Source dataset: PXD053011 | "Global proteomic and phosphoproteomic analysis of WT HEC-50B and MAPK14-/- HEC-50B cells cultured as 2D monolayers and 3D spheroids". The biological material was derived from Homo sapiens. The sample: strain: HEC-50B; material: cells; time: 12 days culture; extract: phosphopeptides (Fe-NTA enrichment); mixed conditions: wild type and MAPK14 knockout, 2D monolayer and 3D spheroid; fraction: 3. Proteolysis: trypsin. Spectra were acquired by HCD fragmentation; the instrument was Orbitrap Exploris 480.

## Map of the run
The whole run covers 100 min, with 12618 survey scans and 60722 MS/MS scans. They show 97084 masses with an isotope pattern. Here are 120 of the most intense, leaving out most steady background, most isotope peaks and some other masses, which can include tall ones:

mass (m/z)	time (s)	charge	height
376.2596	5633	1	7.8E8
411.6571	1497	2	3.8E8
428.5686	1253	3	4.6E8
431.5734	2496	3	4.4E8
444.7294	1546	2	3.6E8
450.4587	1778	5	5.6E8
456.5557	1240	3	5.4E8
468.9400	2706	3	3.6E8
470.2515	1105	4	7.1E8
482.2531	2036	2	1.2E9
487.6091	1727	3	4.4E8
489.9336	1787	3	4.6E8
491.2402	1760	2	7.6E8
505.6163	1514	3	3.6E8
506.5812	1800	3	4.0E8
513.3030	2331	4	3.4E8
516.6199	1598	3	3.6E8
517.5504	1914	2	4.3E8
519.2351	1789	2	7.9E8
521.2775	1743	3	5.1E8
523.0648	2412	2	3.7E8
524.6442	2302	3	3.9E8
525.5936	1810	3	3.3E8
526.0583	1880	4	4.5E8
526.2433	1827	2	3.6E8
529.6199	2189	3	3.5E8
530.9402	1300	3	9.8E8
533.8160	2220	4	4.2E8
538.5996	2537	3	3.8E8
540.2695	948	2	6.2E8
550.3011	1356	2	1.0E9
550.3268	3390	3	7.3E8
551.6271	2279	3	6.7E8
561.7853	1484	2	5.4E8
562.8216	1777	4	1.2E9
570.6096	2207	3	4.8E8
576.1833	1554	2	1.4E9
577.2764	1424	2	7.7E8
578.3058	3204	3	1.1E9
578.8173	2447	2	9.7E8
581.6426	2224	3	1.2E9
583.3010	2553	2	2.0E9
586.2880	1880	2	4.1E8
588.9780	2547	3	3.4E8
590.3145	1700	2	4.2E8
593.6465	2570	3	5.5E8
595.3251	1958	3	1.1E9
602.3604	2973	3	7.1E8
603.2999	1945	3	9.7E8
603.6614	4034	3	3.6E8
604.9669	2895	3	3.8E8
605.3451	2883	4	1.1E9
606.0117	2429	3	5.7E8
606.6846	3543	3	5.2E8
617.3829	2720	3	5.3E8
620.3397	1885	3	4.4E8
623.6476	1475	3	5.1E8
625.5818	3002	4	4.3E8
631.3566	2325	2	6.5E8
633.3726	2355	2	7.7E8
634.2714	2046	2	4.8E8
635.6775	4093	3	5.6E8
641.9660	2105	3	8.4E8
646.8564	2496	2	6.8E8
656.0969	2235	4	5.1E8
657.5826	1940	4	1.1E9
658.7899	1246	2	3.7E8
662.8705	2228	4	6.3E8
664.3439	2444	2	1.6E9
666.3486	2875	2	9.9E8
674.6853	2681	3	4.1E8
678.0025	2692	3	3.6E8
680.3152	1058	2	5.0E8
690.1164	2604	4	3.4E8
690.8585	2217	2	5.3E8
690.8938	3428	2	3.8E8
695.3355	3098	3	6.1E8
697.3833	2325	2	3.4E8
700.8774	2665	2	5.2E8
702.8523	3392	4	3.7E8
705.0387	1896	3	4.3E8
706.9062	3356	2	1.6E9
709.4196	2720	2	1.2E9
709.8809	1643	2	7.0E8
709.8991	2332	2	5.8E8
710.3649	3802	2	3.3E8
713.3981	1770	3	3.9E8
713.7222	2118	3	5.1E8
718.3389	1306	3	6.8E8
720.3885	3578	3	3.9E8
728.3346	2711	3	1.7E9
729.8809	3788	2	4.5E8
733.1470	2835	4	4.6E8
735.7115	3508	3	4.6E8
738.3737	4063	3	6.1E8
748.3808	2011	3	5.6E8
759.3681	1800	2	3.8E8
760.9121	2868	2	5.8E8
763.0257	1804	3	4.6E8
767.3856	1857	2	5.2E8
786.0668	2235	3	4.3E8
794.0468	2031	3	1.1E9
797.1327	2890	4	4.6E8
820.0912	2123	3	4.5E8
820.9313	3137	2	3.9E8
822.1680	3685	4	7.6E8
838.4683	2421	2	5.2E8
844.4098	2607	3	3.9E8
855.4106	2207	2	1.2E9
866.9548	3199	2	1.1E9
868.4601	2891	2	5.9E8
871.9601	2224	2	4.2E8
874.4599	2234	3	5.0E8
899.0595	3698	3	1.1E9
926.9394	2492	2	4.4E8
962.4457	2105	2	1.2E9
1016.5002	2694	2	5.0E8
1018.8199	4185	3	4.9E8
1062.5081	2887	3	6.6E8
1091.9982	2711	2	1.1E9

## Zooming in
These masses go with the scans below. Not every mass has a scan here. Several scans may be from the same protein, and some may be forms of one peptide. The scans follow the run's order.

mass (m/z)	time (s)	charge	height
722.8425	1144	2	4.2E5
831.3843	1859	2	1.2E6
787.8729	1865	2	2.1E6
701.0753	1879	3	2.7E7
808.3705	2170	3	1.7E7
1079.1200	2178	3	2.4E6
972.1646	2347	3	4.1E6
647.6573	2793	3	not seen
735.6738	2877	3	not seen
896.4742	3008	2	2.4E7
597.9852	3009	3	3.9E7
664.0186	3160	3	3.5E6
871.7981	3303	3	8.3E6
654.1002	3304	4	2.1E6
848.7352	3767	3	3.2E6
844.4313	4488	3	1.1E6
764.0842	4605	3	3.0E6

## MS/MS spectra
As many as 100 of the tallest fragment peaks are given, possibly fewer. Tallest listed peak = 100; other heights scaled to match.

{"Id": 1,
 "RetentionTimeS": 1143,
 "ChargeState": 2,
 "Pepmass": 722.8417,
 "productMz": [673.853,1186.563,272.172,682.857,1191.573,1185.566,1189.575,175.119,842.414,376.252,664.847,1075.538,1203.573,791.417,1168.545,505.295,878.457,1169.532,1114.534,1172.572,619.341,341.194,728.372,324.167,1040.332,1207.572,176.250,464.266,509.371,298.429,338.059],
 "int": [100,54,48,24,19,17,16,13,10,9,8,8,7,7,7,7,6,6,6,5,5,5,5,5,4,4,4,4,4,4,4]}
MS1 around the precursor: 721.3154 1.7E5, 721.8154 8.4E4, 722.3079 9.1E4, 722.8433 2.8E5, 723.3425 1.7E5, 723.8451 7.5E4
Matched peaks: 175.119: y1, 272.172: y2, 376.252: b1, 505.295: b2, 619.341: b3, 791.417: b5, 878.457: b6, 341.194: y3-H3PO4, 728.372: y7-H3PO4, 842.414: y8-H3PO4, 1075.538: b8-H3PO4, 673.853: parent-H3PO4++
Best match: [TMTpro]-AENTASQS[Phospho]PR (99%)

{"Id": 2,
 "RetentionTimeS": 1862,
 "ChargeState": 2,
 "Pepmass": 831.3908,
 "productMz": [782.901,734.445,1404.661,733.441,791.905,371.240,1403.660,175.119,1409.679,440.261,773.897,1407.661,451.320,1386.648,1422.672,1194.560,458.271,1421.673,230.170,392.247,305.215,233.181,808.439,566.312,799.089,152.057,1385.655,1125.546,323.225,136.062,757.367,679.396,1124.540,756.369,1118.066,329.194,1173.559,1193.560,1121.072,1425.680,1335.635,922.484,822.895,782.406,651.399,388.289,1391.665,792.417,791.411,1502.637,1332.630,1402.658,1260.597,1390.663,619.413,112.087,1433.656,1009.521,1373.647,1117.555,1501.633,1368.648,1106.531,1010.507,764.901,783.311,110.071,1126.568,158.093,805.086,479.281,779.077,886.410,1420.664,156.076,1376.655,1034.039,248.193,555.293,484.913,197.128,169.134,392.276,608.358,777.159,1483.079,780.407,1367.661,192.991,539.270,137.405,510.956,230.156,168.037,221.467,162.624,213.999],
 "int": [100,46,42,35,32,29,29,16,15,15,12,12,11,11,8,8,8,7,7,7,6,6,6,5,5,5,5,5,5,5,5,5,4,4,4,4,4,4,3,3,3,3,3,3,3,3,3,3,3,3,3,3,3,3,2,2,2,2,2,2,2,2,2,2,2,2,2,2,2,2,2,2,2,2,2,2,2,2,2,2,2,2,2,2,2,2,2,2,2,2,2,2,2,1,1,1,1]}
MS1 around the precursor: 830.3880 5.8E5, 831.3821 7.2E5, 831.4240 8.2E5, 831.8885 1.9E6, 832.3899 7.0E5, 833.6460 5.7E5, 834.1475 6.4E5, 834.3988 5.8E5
Matched peaks: 175.119: y1, 371.240: y3, 392.247: b1, 479.281: b2, 566.312: b3, 679.396: b4, 808.439: b5, 922.484: b6, 1009.521: b7, 1124.540: b8, 158.093: y1-NH3, 440.261: y4-H3PO4, 555.293: y5-H3PO4, 756.369: y7-H3PO4, 1106.531: b8-H2O, 1193.560: b9-H3PO4, 651.399: a4, 782.406: parent-H3PO4++, 112.087: imm. R-NH3, 305.215: tag ion, 1125.546: b8 isotope
Best match: [TMTpro]-SSSIENSDS[Phospho]PVR (99%)

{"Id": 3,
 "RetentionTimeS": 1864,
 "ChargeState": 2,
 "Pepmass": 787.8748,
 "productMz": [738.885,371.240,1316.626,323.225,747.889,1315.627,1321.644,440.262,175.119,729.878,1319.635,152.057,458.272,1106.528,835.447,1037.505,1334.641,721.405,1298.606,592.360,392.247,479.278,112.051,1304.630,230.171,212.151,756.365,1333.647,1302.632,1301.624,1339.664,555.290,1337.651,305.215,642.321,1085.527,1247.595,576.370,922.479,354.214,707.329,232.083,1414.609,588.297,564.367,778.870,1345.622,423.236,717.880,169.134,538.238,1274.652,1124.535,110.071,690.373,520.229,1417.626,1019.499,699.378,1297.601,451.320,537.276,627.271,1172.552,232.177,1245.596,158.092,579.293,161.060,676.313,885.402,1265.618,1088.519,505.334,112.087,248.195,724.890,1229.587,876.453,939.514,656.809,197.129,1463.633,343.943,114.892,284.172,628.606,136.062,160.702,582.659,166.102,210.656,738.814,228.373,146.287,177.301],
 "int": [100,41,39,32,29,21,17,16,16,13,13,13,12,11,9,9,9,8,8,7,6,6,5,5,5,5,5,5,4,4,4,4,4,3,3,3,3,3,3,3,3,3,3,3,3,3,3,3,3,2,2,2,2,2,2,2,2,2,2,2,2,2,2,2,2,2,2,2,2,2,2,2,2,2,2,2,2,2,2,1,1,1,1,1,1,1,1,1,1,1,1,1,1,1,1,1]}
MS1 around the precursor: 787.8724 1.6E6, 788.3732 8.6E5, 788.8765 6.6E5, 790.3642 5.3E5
Relative to scan 2, this peptide measures about 87.03 Da lighter. Shared peaks include scan 2's b1, b2, y1 and y3. Moved by the same mass: scan 2's b4 to 592.360 (b3 here), b5 to 721.405 (b4 here), b6 to 835.447 (b5 here), b7 to 922.479 (b6 here), b8 to 1037.505 (b7 here).
Matched peaks: 175.119: y1, 371.240: y3, 538.238: y4, 392.247: b1, 479.278: b2, 592.360: b3, 721.405: b4, 835.447: b5, 922.479: b6, 1037.505: b7, 158.092: y1-NH3, 354.214: y3-NH3, 440.262: y4-H3PO4, 520.229: y4-H2O, 555.290: y5-H3PO4, 642.321: y6-H3PO4, 756.365: y7-H3PO4, 885.402: y8-H3PO4, 1085.527: y10-H3PO4, 1019.499: b7-H2O, 1106.528: b8-H3PO4, 564.367: a3, 738.885: parent-H3PO4++, 778.870: parent-H2O++, 169.134: int PV-CO, 197.129: int PV, 112.087: imm. R-NH3, 305.215: tag ion
Best match: [TMTpro]-SSIENSDS[Phospho]PVR (99%)

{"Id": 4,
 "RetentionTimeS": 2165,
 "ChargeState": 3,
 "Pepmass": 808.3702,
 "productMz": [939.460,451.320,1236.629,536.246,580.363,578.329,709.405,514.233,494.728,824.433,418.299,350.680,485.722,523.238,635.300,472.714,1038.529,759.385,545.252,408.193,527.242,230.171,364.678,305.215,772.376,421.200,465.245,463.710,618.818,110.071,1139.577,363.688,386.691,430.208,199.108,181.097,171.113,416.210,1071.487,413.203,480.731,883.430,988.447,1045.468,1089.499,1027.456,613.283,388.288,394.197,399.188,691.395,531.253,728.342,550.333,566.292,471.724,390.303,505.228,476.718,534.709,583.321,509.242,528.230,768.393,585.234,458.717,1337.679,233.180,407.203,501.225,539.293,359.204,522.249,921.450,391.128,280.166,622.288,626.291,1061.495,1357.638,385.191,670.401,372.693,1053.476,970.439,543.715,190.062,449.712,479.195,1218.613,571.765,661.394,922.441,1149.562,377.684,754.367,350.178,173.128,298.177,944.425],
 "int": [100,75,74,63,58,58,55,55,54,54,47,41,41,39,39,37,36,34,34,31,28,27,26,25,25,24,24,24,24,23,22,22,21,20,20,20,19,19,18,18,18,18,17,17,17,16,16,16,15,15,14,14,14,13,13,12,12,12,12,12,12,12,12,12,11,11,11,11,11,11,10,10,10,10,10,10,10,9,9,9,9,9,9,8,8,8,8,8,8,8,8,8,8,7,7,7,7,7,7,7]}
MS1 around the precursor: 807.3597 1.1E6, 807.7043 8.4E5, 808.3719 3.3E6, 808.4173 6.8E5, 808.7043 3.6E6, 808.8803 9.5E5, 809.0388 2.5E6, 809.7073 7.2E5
Matched peaks: 451.320: y1, 580.363: y2, 709.405: y3, 824.433: y4, 939.460: y5, 1038.529: y6, 1139.577: y7, 1236.629: y8, 618.818: y8++, 1337.679: y9, 465.245: b1, 566.292: b2, 479.195: b5++, 543.715: b6++, 691.395: y3-H2O, 921.450: y5-H2O, 922.441: y5-NH3, 1218.613: y8-H2O, 772.376: b4-H3PO4, 386.691: b4-H3PO4++, 430.208: b5-H3PO4++, 988.447: b6-H3PO4, 494.728: b6-H3PO4++, 534.709: b6-H2O++, 1089.499: b7-H3PO4, 545.252: b7-H3PO4++, 585.234: b7-H2O++, 280.166: int PTV-H2O, 298.177: int PTV, 413.203: int PTVD, 528.230: int PTVDD, 110.071: imm. H, 305.215: tag ion
Best match: [TMTpro]-C[Carbamidomethyl]TS[Phospho]HSETPTVDDEEK[TMTpro] (98%)

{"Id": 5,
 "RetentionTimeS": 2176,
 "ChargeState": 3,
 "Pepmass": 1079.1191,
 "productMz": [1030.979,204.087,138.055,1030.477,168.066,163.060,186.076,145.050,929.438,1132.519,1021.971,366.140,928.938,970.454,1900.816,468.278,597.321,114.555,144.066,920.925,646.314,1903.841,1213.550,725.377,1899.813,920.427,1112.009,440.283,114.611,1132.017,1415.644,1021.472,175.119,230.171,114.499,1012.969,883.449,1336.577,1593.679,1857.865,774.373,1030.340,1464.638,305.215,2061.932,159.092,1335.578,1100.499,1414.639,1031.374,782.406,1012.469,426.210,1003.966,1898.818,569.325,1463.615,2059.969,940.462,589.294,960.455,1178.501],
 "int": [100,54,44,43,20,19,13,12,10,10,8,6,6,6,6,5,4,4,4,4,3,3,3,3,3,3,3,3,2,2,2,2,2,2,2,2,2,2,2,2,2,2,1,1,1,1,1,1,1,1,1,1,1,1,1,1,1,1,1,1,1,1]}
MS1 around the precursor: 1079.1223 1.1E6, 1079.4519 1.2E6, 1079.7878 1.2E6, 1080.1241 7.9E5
Matched peaks: 175.119: y1, 468.278: b1, 597.321: b2, 725.377: b3, 782.406: b4, 883.449: b5, 940.462: b6, 1100.499: b7, 1414.639: b9, 426.210: y4-NH3, 440.283: a1, 569.325: a2, 138.055: HexNAc fragment oxonium, 144.066: HexNAc fragment oxonium, 168.066: HexNAc-2H2O oxonium, 186.076: HexNAc-H2O oxonium, 204.087: HexNAc oxonium, 366.140: HexHexNAc oxonium, 928.938: Y0++, 1030.477: Y1++, 1132.017: Y2++, 159.092: imm. W, 305.215: tag ion, 929.438: Y0++ isotope, 1030.979: Y1++ isotope, 1415.644: b9 isotope
Best match: [TMTpro]-YEQGTGC[Carbamidomethyl]WQGPN[Glycan:HexNAc2Hex6]R (90%)

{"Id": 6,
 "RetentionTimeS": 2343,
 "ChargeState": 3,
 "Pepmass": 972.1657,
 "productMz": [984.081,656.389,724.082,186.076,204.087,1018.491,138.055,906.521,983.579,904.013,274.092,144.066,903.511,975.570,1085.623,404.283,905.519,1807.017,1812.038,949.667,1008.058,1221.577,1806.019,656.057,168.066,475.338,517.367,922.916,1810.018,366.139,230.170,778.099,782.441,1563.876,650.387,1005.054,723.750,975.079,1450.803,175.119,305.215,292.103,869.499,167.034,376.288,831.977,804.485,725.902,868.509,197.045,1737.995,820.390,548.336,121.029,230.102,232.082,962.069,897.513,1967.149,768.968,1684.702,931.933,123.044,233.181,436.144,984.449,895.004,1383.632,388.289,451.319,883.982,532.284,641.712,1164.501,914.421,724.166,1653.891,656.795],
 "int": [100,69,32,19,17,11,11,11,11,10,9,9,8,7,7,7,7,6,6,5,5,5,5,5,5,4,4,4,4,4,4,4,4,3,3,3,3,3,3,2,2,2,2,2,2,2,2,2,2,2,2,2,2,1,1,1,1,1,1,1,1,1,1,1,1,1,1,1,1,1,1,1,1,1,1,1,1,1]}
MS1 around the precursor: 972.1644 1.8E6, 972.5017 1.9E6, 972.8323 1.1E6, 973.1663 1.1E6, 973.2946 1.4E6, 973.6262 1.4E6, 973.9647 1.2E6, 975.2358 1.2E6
Matched peaks: 175.119: y1, 532.284: y5, 820.390: y8, 1018.491: y10, 1450.803: y11, 725.902: y11++, 1563.876: y12, 782.441: y12++, 404.283: b1, 517.367: b2, 949.667: b3, 475.338: b3++, 768.968: b9++, 804.485: b10++, 868.509: b11++, 376.288: a1, 138.055: HexNAc fragment oxonium, 144.066: HexNAc fragment oxonium, 168.066: HexNAc-2H2O oxonium, 186.076: HexNAc-H2O oxonium, 204.087: HexNAc oxonium, 274.092: NeuAc-H2O oxonium, 292.103: NeuAc oxonium, 366.139: HexHexNAc oxonium, 656.389: Y0+++, 724.082: Y1+++, 984.081: Y0++, 1085.623: Y1++, 1967.149: Y0, 305.215: tag ion
Best match: [TMTpro]-VIK[TMTpro]PTSSNTAQGR, carrying O-linked sugar of composition HexNAc1Hex1NeuAc2 (+947.323 Da) at an undetermined site (90%)

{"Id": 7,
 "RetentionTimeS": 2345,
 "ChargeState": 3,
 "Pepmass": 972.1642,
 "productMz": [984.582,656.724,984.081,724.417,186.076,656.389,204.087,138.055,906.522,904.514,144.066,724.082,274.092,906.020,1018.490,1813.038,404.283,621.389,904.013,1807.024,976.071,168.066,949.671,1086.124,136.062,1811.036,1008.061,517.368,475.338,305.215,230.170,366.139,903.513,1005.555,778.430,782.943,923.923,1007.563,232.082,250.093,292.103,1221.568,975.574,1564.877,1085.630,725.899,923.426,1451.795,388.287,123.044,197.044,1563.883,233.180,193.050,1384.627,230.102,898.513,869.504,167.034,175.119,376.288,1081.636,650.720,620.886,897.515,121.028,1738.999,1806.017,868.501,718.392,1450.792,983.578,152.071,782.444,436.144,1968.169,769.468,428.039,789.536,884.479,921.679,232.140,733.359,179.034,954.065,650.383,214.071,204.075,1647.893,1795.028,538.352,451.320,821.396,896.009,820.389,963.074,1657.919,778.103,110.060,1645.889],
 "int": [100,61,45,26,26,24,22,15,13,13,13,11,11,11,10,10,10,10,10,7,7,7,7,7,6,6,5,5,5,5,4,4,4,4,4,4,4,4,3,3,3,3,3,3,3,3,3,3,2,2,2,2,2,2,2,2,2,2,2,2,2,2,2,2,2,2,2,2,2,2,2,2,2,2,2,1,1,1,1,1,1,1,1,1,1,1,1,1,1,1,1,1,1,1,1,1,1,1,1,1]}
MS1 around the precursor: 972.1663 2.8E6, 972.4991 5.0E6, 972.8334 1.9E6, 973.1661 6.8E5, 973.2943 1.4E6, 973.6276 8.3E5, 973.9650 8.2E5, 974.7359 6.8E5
Matched peaks: 175.119: y1, 232.140: y2, 733.359: y7, 820.389: y8, 1018.490: y10, 1450.792: y11, 725.899: y11++, 1563.883: y12, 782.444: y12++, 404.283: b1, 517.368: b2, 949.671: b3, 475.338: b3++, 376.288: a1, 921.679: a3, 138.055: HexNAc fragment oxonium, 144.066: HexNAc fragment oxonium, 168.066: HexNAc-2H2O oxonium, 186.076: HexNAc-H2O oxonium, 204.087: HexNAc oxonium, 274.092: NeuAc-H2O oxonium, 292.103: NeuAc oxonium, 366.139: HexHexNAc oxonium, 656.389: Y0+++, 724.082: Y1+++, 984.081: Y0++, 305.215: tag ion, 724.417: Y1+++ isotope, 821.396: y8 isotope, 984.582: Y0++ isotope, 1451.795: y11 isotope, 1564.877: y12 isotope
Best match: [TMTpro]-VIK[TMTpro]PTSSNTAQGR with O-linked sugar of composition HexNAc1Hex1NeuAc2 (+947.323 Da); the site is not settled (90%)

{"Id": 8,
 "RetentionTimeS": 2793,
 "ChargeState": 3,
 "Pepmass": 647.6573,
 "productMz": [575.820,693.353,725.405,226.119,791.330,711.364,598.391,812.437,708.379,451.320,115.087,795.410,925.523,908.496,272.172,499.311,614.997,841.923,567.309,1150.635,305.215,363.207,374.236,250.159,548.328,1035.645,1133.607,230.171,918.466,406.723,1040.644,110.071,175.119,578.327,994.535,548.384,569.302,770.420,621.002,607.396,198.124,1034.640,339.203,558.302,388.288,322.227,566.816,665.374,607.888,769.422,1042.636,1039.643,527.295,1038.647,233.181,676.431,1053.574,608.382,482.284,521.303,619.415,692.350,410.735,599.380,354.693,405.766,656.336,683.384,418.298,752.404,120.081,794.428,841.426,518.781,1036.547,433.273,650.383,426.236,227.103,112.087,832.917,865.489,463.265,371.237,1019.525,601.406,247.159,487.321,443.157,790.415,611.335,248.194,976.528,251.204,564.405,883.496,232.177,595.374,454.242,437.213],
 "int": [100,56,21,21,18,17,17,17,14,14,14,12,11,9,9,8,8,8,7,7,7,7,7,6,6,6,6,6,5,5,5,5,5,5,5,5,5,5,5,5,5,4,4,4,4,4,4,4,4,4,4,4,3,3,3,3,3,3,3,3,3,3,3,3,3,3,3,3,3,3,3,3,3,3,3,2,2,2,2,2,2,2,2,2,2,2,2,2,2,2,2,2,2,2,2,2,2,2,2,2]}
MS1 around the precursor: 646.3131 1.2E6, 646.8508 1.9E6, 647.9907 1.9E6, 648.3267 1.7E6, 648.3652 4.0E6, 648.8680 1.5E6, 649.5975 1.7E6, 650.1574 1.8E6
Matched peaks: 175.119: y1, 272.172: y2, 499.311: y4, 250.159: y4++, 725.405: y6, 363.207: y6++, 812.437: y7, 406.723: y7++, 925.523: y8, 463.265: y8++, 1053.574: y9, 527.295: y9++, 1150.635: y10, 575.820: y10++, 791.330: b4, 482.284: y4-NH3, 708.379: y6-NH3, 354.693: y6-NH3++, 794.428: y7-H2O, 795.410: y7-NH3, 908.496: y8-NH3, 1036.547: y9-NH3, 518.781: y9-NH3++, 1133.607: y10-NH3, 566.816: y10-H2O++, 567.309: y10-NH3++, 521.303: b2-H3PO4, 578.327: b3-H3PO4, 693.353: b4-H3PO4, 918.466: b6-H3PO4, 614.997: parent-H3PO4+++, 198.124: int PQ-CO, 226.119: int PQ, 227.103: int PE, 339.203: int PQL, 426.236: int PQLS, 454.242: int PEAR, 112.087: imm. R-NH3, 120.081: imm. F, 305.215: tag ion
Best match: [TMTpro]-S[Phospho]FGDPQLSPEARPR (99%)

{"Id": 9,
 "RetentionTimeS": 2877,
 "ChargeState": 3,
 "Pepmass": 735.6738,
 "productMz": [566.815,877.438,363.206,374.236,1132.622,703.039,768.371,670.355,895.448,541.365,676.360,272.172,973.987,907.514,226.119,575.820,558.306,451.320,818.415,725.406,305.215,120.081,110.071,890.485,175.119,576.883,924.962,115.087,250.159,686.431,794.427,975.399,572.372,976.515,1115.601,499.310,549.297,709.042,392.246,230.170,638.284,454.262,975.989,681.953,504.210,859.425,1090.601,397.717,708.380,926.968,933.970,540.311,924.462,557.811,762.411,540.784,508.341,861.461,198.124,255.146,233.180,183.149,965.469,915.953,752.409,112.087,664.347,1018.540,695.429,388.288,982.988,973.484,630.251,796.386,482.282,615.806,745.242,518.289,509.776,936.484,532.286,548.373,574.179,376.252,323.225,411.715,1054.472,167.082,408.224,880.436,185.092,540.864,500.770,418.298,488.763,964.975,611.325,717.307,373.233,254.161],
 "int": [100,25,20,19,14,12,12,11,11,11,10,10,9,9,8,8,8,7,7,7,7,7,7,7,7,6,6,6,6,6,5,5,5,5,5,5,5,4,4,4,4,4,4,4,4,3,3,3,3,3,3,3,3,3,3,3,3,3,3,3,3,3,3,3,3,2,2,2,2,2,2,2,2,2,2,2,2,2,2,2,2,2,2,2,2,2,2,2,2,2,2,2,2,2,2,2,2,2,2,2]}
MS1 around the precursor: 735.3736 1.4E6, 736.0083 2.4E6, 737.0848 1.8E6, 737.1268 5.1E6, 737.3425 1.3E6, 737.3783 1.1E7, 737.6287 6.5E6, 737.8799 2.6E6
Compared with scan 8, this peptide measures about 264.05 Da heavier. Recurring here: scan 8's y1, y2, y4, y4++, y6 and y6++.
Matched peaks: 175.119: y1, 272.172: y2, 499.310: y4, 250.159: y4++, 725.406: y6, 363.206: y6++, 615.806: y10++, 254.161: y2-H2O, 255.146: y2-NH3, 482.282: y4-NH3, 611.325: y5-NH3, 708.380: y6-NH3, 794.427: y7-H3PO4, 397.717: y7-H3PO4++, 907.514: y8-H3PO4, 454.262: y8-H3PO4++, 518.289: y9-H3PO4++, 1132.622: y10-H3PO4, 566.815: y10-H3PO4++, 818.415: y15-H3PO4++, 638.284: b3-H2O, 762.411: b5-H3PO4, 877.438: b6-H3PO4, 167.082: int PS-H2O, 185.092: int PS, 198.124: int PQ-CO, 226.119: int PQ, 504.210: int PSFGD, 112.087: imm. R-NH3, 120.081: imm. F, 305.215: tag ion
Best match: [TMTpro]-S[Phospho]PSFGDPQLS[Phospho]PEARPR (85%); else [TMTpro]-SPS[Phospho]FGDPQLS[Phospho]PEARPR (10%)
These differ only in where the modification sits.

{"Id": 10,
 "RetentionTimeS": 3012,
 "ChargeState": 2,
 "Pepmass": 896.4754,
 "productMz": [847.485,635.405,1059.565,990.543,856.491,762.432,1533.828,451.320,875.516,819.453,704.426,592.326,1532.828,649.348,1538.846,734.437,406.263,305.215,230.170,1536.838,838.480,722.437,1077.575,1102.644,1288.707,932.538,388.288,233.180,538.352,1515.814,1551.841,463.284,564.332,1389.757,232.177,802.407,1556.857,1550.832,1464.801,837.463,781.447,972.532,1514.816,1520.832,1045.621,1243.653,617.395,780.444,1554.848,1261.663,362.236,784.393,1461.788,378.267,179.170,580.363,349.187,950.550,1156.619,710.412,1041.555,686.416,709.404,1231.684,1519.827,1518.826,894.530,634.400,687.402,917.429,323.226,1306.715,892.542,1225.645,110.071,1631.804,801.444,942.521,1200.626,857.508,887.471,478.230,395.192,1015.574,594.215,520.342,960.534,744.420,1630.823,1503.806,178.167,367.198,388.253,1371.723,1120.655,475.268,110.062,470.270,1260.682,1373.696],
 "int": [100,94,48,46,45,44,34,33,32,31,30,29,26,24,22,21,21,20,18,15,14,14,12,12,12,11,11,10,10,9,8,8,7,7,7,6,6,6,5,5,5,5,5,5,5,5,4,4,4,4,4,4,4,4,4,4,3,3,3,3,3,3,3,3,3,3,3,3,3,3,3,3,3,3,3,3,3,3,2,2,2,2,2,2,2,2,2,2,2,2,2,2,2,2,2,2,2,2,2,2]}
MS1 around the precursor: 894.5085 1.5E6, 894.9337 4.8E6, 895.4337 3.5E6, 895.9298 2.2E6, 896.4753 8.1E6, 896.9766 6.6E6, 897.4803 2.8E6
Matched peaks: 451.320: y1, 538.352: y2, 635.405: y3, 802.407: y4, 917.429: y5, 1200.626: y8, 406.263: b1, 463.284: b2, 592.326: b3, 649.348: b4, 762.432: b5, 875.516: b6, 990.543: b7, 520.342: y2-H2O, 617.395: y3-H2O, 704.426: y4-H3PO4, 784.393: y4-H2O, 819.453: y5-H3PO4, 932.538: y6-H3PO4, 1045.621: y7-H3PO4, 1102.644: y8-H3PO4, 1231.684: y9-H3PO4, 1288.707: y10-H3PO4, 744.420: b5-H2O, 857.508: b6-H2O, 972.532: b7-H2O, 1059.565: b8-H3PO4, 1156.619: b9-H3PO4, 1243.653: b10-H3PO4, 378.267: a1, 564.332: a3, 734.437: a5, 847.485: parent-H3PO4++, 887.471: parent-H2O++, 305.215: tag ion
Best match: [TMTpro]-TGEGLLDS[Phospho]PSK[TMTpro] (99%)

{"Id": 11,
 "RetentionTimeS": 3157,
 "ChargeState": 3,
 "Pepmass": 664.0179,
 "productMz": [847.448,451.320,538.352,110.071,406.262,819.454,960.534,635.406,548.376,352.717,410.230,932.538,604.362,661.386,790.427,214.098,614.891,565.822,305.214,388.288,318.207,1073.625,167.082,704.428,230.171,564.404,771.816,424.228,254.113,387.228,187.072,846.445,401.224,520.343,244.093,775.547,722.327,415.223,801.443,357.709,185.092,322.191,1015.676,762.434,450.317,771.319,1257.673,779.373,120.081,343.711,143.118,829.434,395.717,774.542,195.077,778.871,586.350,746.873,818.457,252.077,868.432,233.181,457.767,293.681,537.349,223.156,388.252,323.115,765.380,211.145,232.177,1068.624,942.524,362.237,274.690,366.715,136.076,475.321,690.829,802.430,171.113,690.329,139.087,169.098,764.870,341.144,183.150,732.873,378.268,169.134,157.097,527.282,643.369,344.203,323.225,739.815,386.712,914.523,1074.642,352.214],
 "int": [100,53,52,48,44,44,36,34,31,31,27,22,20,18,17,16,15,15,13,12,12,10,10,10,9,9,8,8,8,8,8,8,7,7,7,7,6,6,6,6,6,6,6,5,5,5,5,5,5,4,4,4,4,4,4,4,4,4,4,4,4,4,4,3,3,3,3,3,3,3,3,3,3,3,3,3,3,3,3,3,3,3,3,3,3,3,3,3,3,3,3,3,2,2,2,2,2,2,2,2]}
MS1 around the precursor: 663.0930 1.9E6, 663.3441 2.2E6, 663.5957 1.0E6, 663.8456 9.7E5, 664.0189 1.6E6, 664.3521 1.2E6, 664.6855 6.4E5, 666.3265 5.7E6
Relative to scan 10, this peptide measures about 198.10 Da heavier. Recurring here: scan 10's b1, y1, y2 and y3. Moved by the same mass: scan 10's b2 to 661.386 (b4 here), b3 to 790.427 (b5 here), b4 to 847.448 (b6 here), b5 to 960.534 (b7 here), b6 to 1073.625 (b8 here).
Matched peaks: 451.320: y1, 538.352: y2, 635.406: y3, 318.207: y3++, 406.262: b1, 604.362: b3, 661.386: b4, 790.427: b5, 847.448: b6, 960.534: b7, 1073.625: b8, 520.343: y2-H2O, 704.428: y4-H3PO4, 352.717: y4-H3PO4++, 819.454: y5-H3PO4, 410.230: y5-H3PO4++, 932.538: y6-H3PO4, 586.350: b3-H2O, 643.369: b4-H2O, 829.434: b6-H2O, 942.524: b7-H2O, 1257.673: b10-H3PO4, 378.268: a1, 475.321: a2, 762.434: a5, 143.118: int GL-CO, 157.097: int PS-CO, 167.082: int PS-H2O, 171.113: int GL, 185.092: int PS, 187.072: int GE, 244.093: int GEG, 305.214: tag ion
Best match: [TMTpro]-TPTGEGLLDS[Phospho]PSK[TMTpro] (99%)

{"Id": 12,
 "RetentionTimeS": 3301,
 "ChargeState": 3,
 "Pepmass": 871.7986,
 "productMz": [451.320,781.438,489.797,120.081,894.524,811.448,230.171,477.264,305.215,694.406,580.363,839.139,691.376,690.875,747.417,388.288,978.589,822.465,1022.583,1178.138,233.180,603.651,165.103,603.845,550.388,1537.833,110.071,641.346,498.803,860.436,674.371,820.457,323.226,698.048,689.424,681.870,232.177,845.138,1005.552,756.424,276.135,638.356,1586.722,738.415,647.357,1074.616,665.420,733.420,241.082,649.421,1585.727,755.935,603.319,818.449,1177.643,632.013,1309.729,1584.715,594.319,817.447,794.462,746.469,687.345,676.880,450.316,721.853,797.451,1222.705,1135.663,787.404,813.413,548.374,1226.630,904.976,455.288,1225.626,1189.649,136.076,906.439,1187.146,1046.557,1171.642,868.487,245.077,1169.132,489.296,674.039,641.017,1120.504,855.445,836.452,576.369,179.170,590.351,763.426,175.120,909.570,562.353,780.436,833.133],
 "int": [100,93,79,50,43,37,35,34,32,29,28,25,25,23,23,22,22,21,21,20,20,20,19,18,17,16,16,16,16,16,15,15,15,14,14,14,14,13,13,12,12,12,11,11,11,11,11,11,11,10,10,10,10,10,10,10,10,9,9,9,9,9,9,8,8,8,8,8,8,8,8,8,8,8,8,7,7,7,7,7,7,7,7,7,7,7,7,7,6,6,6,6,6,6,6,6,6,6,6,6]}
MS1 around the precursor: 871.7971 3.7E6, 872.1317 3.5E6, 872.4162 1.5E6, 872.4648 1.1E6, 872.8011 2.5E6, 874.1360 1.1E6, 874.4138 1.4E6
Matched peaks: 451.320: y1, 580.363: y2, 694.406: y3, 781.438: y4, 894.524: y5, 1022.583: y6, 1135.663: y7, 1222.705: y8, 1309.729: y9, 1537.833: y11, 477.264: b2, 909.570: b3, 455.288: b3++, 860.436: b10++, 562.353: y2-H2O, 763.426: y4-H2O, 1005.552: y6-NH3, 978.589: b4-H3PO4, 489.797: b4-H3PO4++, 603.845: b6-H3PO4++, 647.357: b7-H3PO4++, 687.345: b7-H2O++, 690.875: b8-H3PO4++, 747.417: b9-H3PO4++, 787.404: b9-H2O++, 811.448: b10-H3PO4++, 839.139: parent-H3PO4+++, 305.215: tag ion, 691.376: b8-H3PO4++ isotope
Best match: [TMTpro]-GDK[TMTpro]S[Phospho]PMSSLQISNEK[TMTpro] (99%)

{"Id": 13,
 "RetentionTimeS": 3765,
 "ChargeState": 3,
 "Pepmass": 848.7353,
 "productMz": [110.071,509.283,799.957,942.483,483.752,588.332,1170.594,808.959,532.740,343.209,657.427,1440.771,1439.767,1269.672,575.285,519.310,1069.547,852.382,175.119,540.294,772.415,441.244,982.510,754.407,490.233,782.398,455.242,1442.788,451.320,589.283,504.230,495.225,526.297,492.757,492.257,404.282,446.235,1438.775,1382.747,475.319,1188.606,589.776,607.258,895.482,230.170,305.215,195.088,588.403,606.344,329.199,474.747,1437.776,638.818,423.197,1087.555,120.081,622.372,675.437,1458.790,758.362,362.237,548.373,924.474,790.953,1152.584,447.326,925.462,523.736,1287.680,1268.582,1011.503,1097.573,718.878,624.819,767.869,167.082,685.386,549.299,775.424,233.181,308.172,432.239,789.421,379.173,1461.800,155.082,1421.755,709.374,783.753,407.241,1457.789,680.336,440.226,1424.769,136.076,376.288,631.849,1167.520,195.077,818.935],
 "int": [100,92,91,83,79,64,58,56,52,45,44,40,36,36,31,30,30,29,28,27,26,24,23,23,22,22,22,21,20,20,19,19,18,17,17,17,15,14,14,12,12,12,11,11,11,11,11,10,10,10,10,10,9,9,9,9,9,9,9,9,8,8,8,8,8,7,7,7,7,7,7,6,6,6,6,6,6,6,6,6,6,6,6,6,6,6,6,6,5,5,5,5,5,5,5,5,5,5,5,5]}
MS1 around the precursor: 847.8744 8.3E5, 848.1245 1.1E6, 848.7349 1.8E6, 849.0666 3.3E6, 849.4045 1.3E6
Matched peaks: 175.119: y1, 343.209: y3, 607.258: y5, 1167.520: y10, 1268.582: y11, 404.282: b1, 519.310: b2, 504.230: b6++, 532.740: b7++, 589.283: b8++, 638.818: b9++, 509.283: y5-H3PO4, 622.372: y6-H3PO4, 782.398: y7-H3PO4, 895.482: y8-H3PO4, 982.510: y9-H3PO4, 1069.547: y10-H3PO4, 1170.594: y11-H3PO4, 1269.672: y12-H3PO4, 1382.747: y13-H3PO4, 1439.767: y14-H3PO4, 588.332: b3-H3PO4, 685.386: b4-H3PO4, 772.415: b5-H3PO4, 852.382: b5-H2O, 455.242: b6-H3PO4++, 495.225: b6-H2O++, 483.752: b7-H3PO4++, 523.736: b7-H2O++, 540.294: b8-H3PO4++, 680.336: b10-H2O++, 376.288: a1, 195.088: int HG, 308.172: int HGL, 379.173: int PSHG, 407.241: int HGLV, 492.257: int PSHGL, 110.071: imm. H, 305.215: tag ion, 1440.771: y14-H3PO4 isotope
Best match: [TMTpro]-VDS[Phospho]PSHGLVTSSLC[Carbamidomethyl]IPS[Phospho]PAR (90%); else [TMTpro]-VDSPS[Phospho]HGLVTSSLC[Carbamidomethyl]IPS[Phospho]PAR (10%)
These differ only in where the modification sits.

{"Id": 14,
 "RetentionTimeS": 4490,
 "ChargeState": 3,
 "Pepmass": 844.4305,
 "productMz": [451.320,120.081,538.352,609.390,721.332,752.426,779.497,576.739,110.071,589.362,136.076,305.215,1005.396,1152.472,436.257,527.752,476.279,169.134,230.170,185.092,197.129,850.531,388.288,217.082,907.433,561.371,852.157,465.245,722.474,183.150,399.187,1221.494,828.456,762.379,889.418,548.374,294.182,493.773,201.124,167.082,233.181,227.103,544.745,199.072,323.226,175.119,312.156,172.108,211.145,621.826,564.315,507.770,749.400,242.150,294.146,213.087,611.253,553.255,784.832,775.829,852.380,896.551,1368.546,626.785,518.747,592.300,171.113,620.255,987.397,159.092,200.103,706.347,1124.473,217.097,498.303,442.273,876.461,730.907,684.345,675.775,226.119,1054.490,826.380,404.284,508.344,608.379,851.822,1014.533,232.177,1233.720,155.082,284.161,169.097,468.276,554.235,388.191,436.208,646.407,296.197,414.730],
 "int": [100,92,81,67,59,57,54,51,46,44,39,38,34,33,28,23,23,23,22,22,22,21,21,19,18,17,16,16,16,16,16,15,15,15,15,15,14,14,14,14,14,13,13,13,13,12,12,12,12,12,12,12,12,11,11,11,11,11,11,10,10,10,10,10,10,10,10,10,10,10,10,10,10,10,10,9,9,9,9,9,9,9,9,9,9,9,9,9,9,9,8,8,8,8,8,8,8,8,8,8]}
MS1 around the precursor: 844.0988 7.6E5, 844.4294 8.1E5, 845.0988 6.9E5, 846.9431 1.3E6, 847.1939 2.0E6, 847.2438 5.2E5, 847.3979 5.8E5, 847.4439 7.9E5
Matched peaks: 451.320: y1, 538.352: y2, 609.390: y3, 722.474: y4, 779.497: y5, 850.531: y6, 436.257: b1, 1005.396: b6, 1152.472: b7, 1368.546: b9, 706.347: b4-H3PO4, 907.433: b6-H3PO4, 987.397: b6-H2O, 1054.490: b7-H3PO4, 1221.494: b8-H2O, 1124.473: a7, 242.150: int LAG, 120.081: imm. F, 305.215: tag ion
Best match: [TMTpro]-MSS[Phospho]NSNFSEVTLAGLASK[TMTpro] (45%); else [TMTpro]-MS[Phospho]SNSNFSEVTLAGLASK[TMTpro] (35%); else [TMTpro]-MSSNS[Phospho]NFSEVTLAGLASK[TMTpro] (15%)
These differ only in where the modification sits.

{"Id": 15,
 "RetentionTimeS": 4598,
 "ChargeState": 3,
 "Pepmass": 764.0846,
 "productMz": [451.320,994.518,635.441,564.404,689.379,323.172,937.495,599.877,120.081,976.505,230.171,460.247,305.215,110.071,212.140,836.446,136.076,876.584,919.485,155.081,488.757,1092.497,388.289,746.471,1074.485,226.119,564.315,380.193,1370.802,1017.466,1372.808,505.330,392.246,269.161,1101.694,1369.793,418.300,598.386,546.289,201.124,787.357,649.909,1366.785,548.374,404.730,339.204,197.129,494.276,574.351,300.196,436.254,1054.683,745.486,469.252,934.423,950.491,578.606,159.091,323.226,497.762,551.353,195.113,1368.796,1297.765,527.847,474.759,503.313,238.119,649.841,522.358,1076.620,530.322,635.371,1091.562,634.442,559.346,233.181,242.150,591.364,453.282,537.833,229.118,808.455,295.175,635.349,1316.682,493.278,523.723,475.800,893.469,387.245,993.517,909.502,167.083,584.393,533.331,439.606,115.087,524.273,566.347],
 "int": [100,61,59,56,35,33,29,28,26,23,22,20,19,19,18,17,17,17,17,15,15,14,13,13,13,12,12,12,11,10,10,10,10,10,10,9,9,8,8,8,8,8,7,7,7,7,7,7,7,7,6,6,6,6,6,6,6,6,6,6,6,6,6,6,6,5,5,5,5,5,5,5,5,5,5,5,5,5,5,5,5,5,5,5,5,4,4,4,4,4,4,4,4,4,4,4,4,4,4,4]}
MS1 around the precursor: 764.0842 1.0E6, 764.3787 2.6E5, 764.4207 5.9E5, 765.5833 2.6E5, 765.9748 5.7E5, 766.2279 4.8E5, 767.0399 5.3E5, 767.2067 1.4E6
Matched peaks: 451.320: y1, 564.404: y2, 635.441: y3, 876.584: y5, 1101.694: y7, 551.353: y7++, 599.877: y8++, 392.246: b1, 505.330: b2, 787.357: b4, 934.423: b5, 1092.497: b7, 745.486: y4-H2O, 746.471: y4-NH3, 591.364: y8-NH3++, 574.351: b3-H3PO4, 689.379: b4-H3PO4, 836.446: b5-H3PO4, 937.495: b6-H3PO4, 1017.466: b6-H2O, 994.518: b7-H3PO4, 1074.485: b7-H2O, 1091.562: b8-H3PO4, 1316.682: b10-H3PO4, 155.081: int GP, 195.113: int PP, 226.119: int PQ, 242.150: int QL, 323.172: int PPQ, 339.204: int PQL, 380.193: int GPPQ, 436.254: int PPQL, 564.315: int PPQLQ, 635.349: int PPQLQA, 120.081: imm. F, 305.215: tag ion
Best match: [TMTpro]-SLS[Phospho]DFTGPPQLQALK[TMTpro] (99%)

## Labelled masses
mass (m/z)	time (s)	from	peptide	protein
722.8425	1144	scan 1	[TMTpro]-AENTASQS[Phospho]PR	DAXX
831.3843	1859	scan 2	[TMTpro]-SSSIENSDS[Phospho]PVR	SVIL
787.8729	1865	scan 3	[TMTpro]-SSIENSDS[Phospho]PVR	SVIL
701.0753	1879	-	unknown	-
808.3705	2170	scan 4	[TMTpro]-C[Carbamidomethyl]TS[Phospho]HSETPTVDDEEK[TMTpro]	SVIL
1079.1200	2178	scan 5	[TMTpro]-YEQGTGC[Carbamidomethyl]WQGPN[Glycan:HexNAc2Hex6]R	PRKCSH
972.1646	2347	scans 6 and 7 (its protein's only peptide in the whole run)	[TMTpro]-VIK[TMTpro]PTSSNTAQGR + O-linked sugar of composition HexNAc1Hex1NeuAc2 (+947.323 Da) (site open)	SPOCK1 (rests on one peptide)
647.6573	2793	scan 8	[TMTpro]-S[Phospho]FGDPQLSPEARPR	a variant or close relative of SVIL
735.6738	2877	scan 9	[TMTpro]-S[Phospho]PSFGDPQLS[Phospho]PEARPR (site uncertain)	a variant or close relative of SVIL
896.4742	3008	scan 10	[TMTpro]-TGEGLLDS[Phospho]PSK[TMTpro]	SVIL
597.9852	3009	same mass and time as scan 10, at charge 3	[TMTpro]-TGEGLLDS[Phospho]PSK[TMTpro]	SVIL
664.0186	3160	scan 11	[TMTpro]-TPTGEGLLDS[Phospho]PSK[TMTpro]	SVIL
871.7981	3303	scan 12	[TMTpro]-GDK[TMTpro]S[Phospho]PMSSLQISNEK[TMTpro]	DAXX
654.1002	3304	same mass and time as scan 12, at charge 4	[TMTpro]-GDK[TMTpro]S[Phospho]PMSSLQISNEK[TMTpro]	DAXX
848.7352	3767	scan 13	[TMTpro]-VDS[Phospho]PSHGLVTSSLC[Carbamidomethyl]IPS[Phospho]PAR (site uncertain)	DAXX
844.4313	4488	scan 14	[TMTpro]-MSS[Phospho]NSNFSEVTLAGLASK[TMTpro] (site uncertain)	SVIL
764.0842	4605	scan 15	[TMTpro]-SLS[Phospho]DFTGPPQLQALK[TMTpro]	SVIL

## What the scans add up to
- Scans 1, 12 and 13: 3 peptides of Death domain-associated protein 6 (DAXX, Q9UER7). These scans cover residues 171-180, 492-506 and 686-705 of its 740 residues.
- Scans 2, 3, 4, 8, 9, 10, 11, 14 and 15: 9 peptides of Supervillin (SVIL, O95425) or of its close relatives.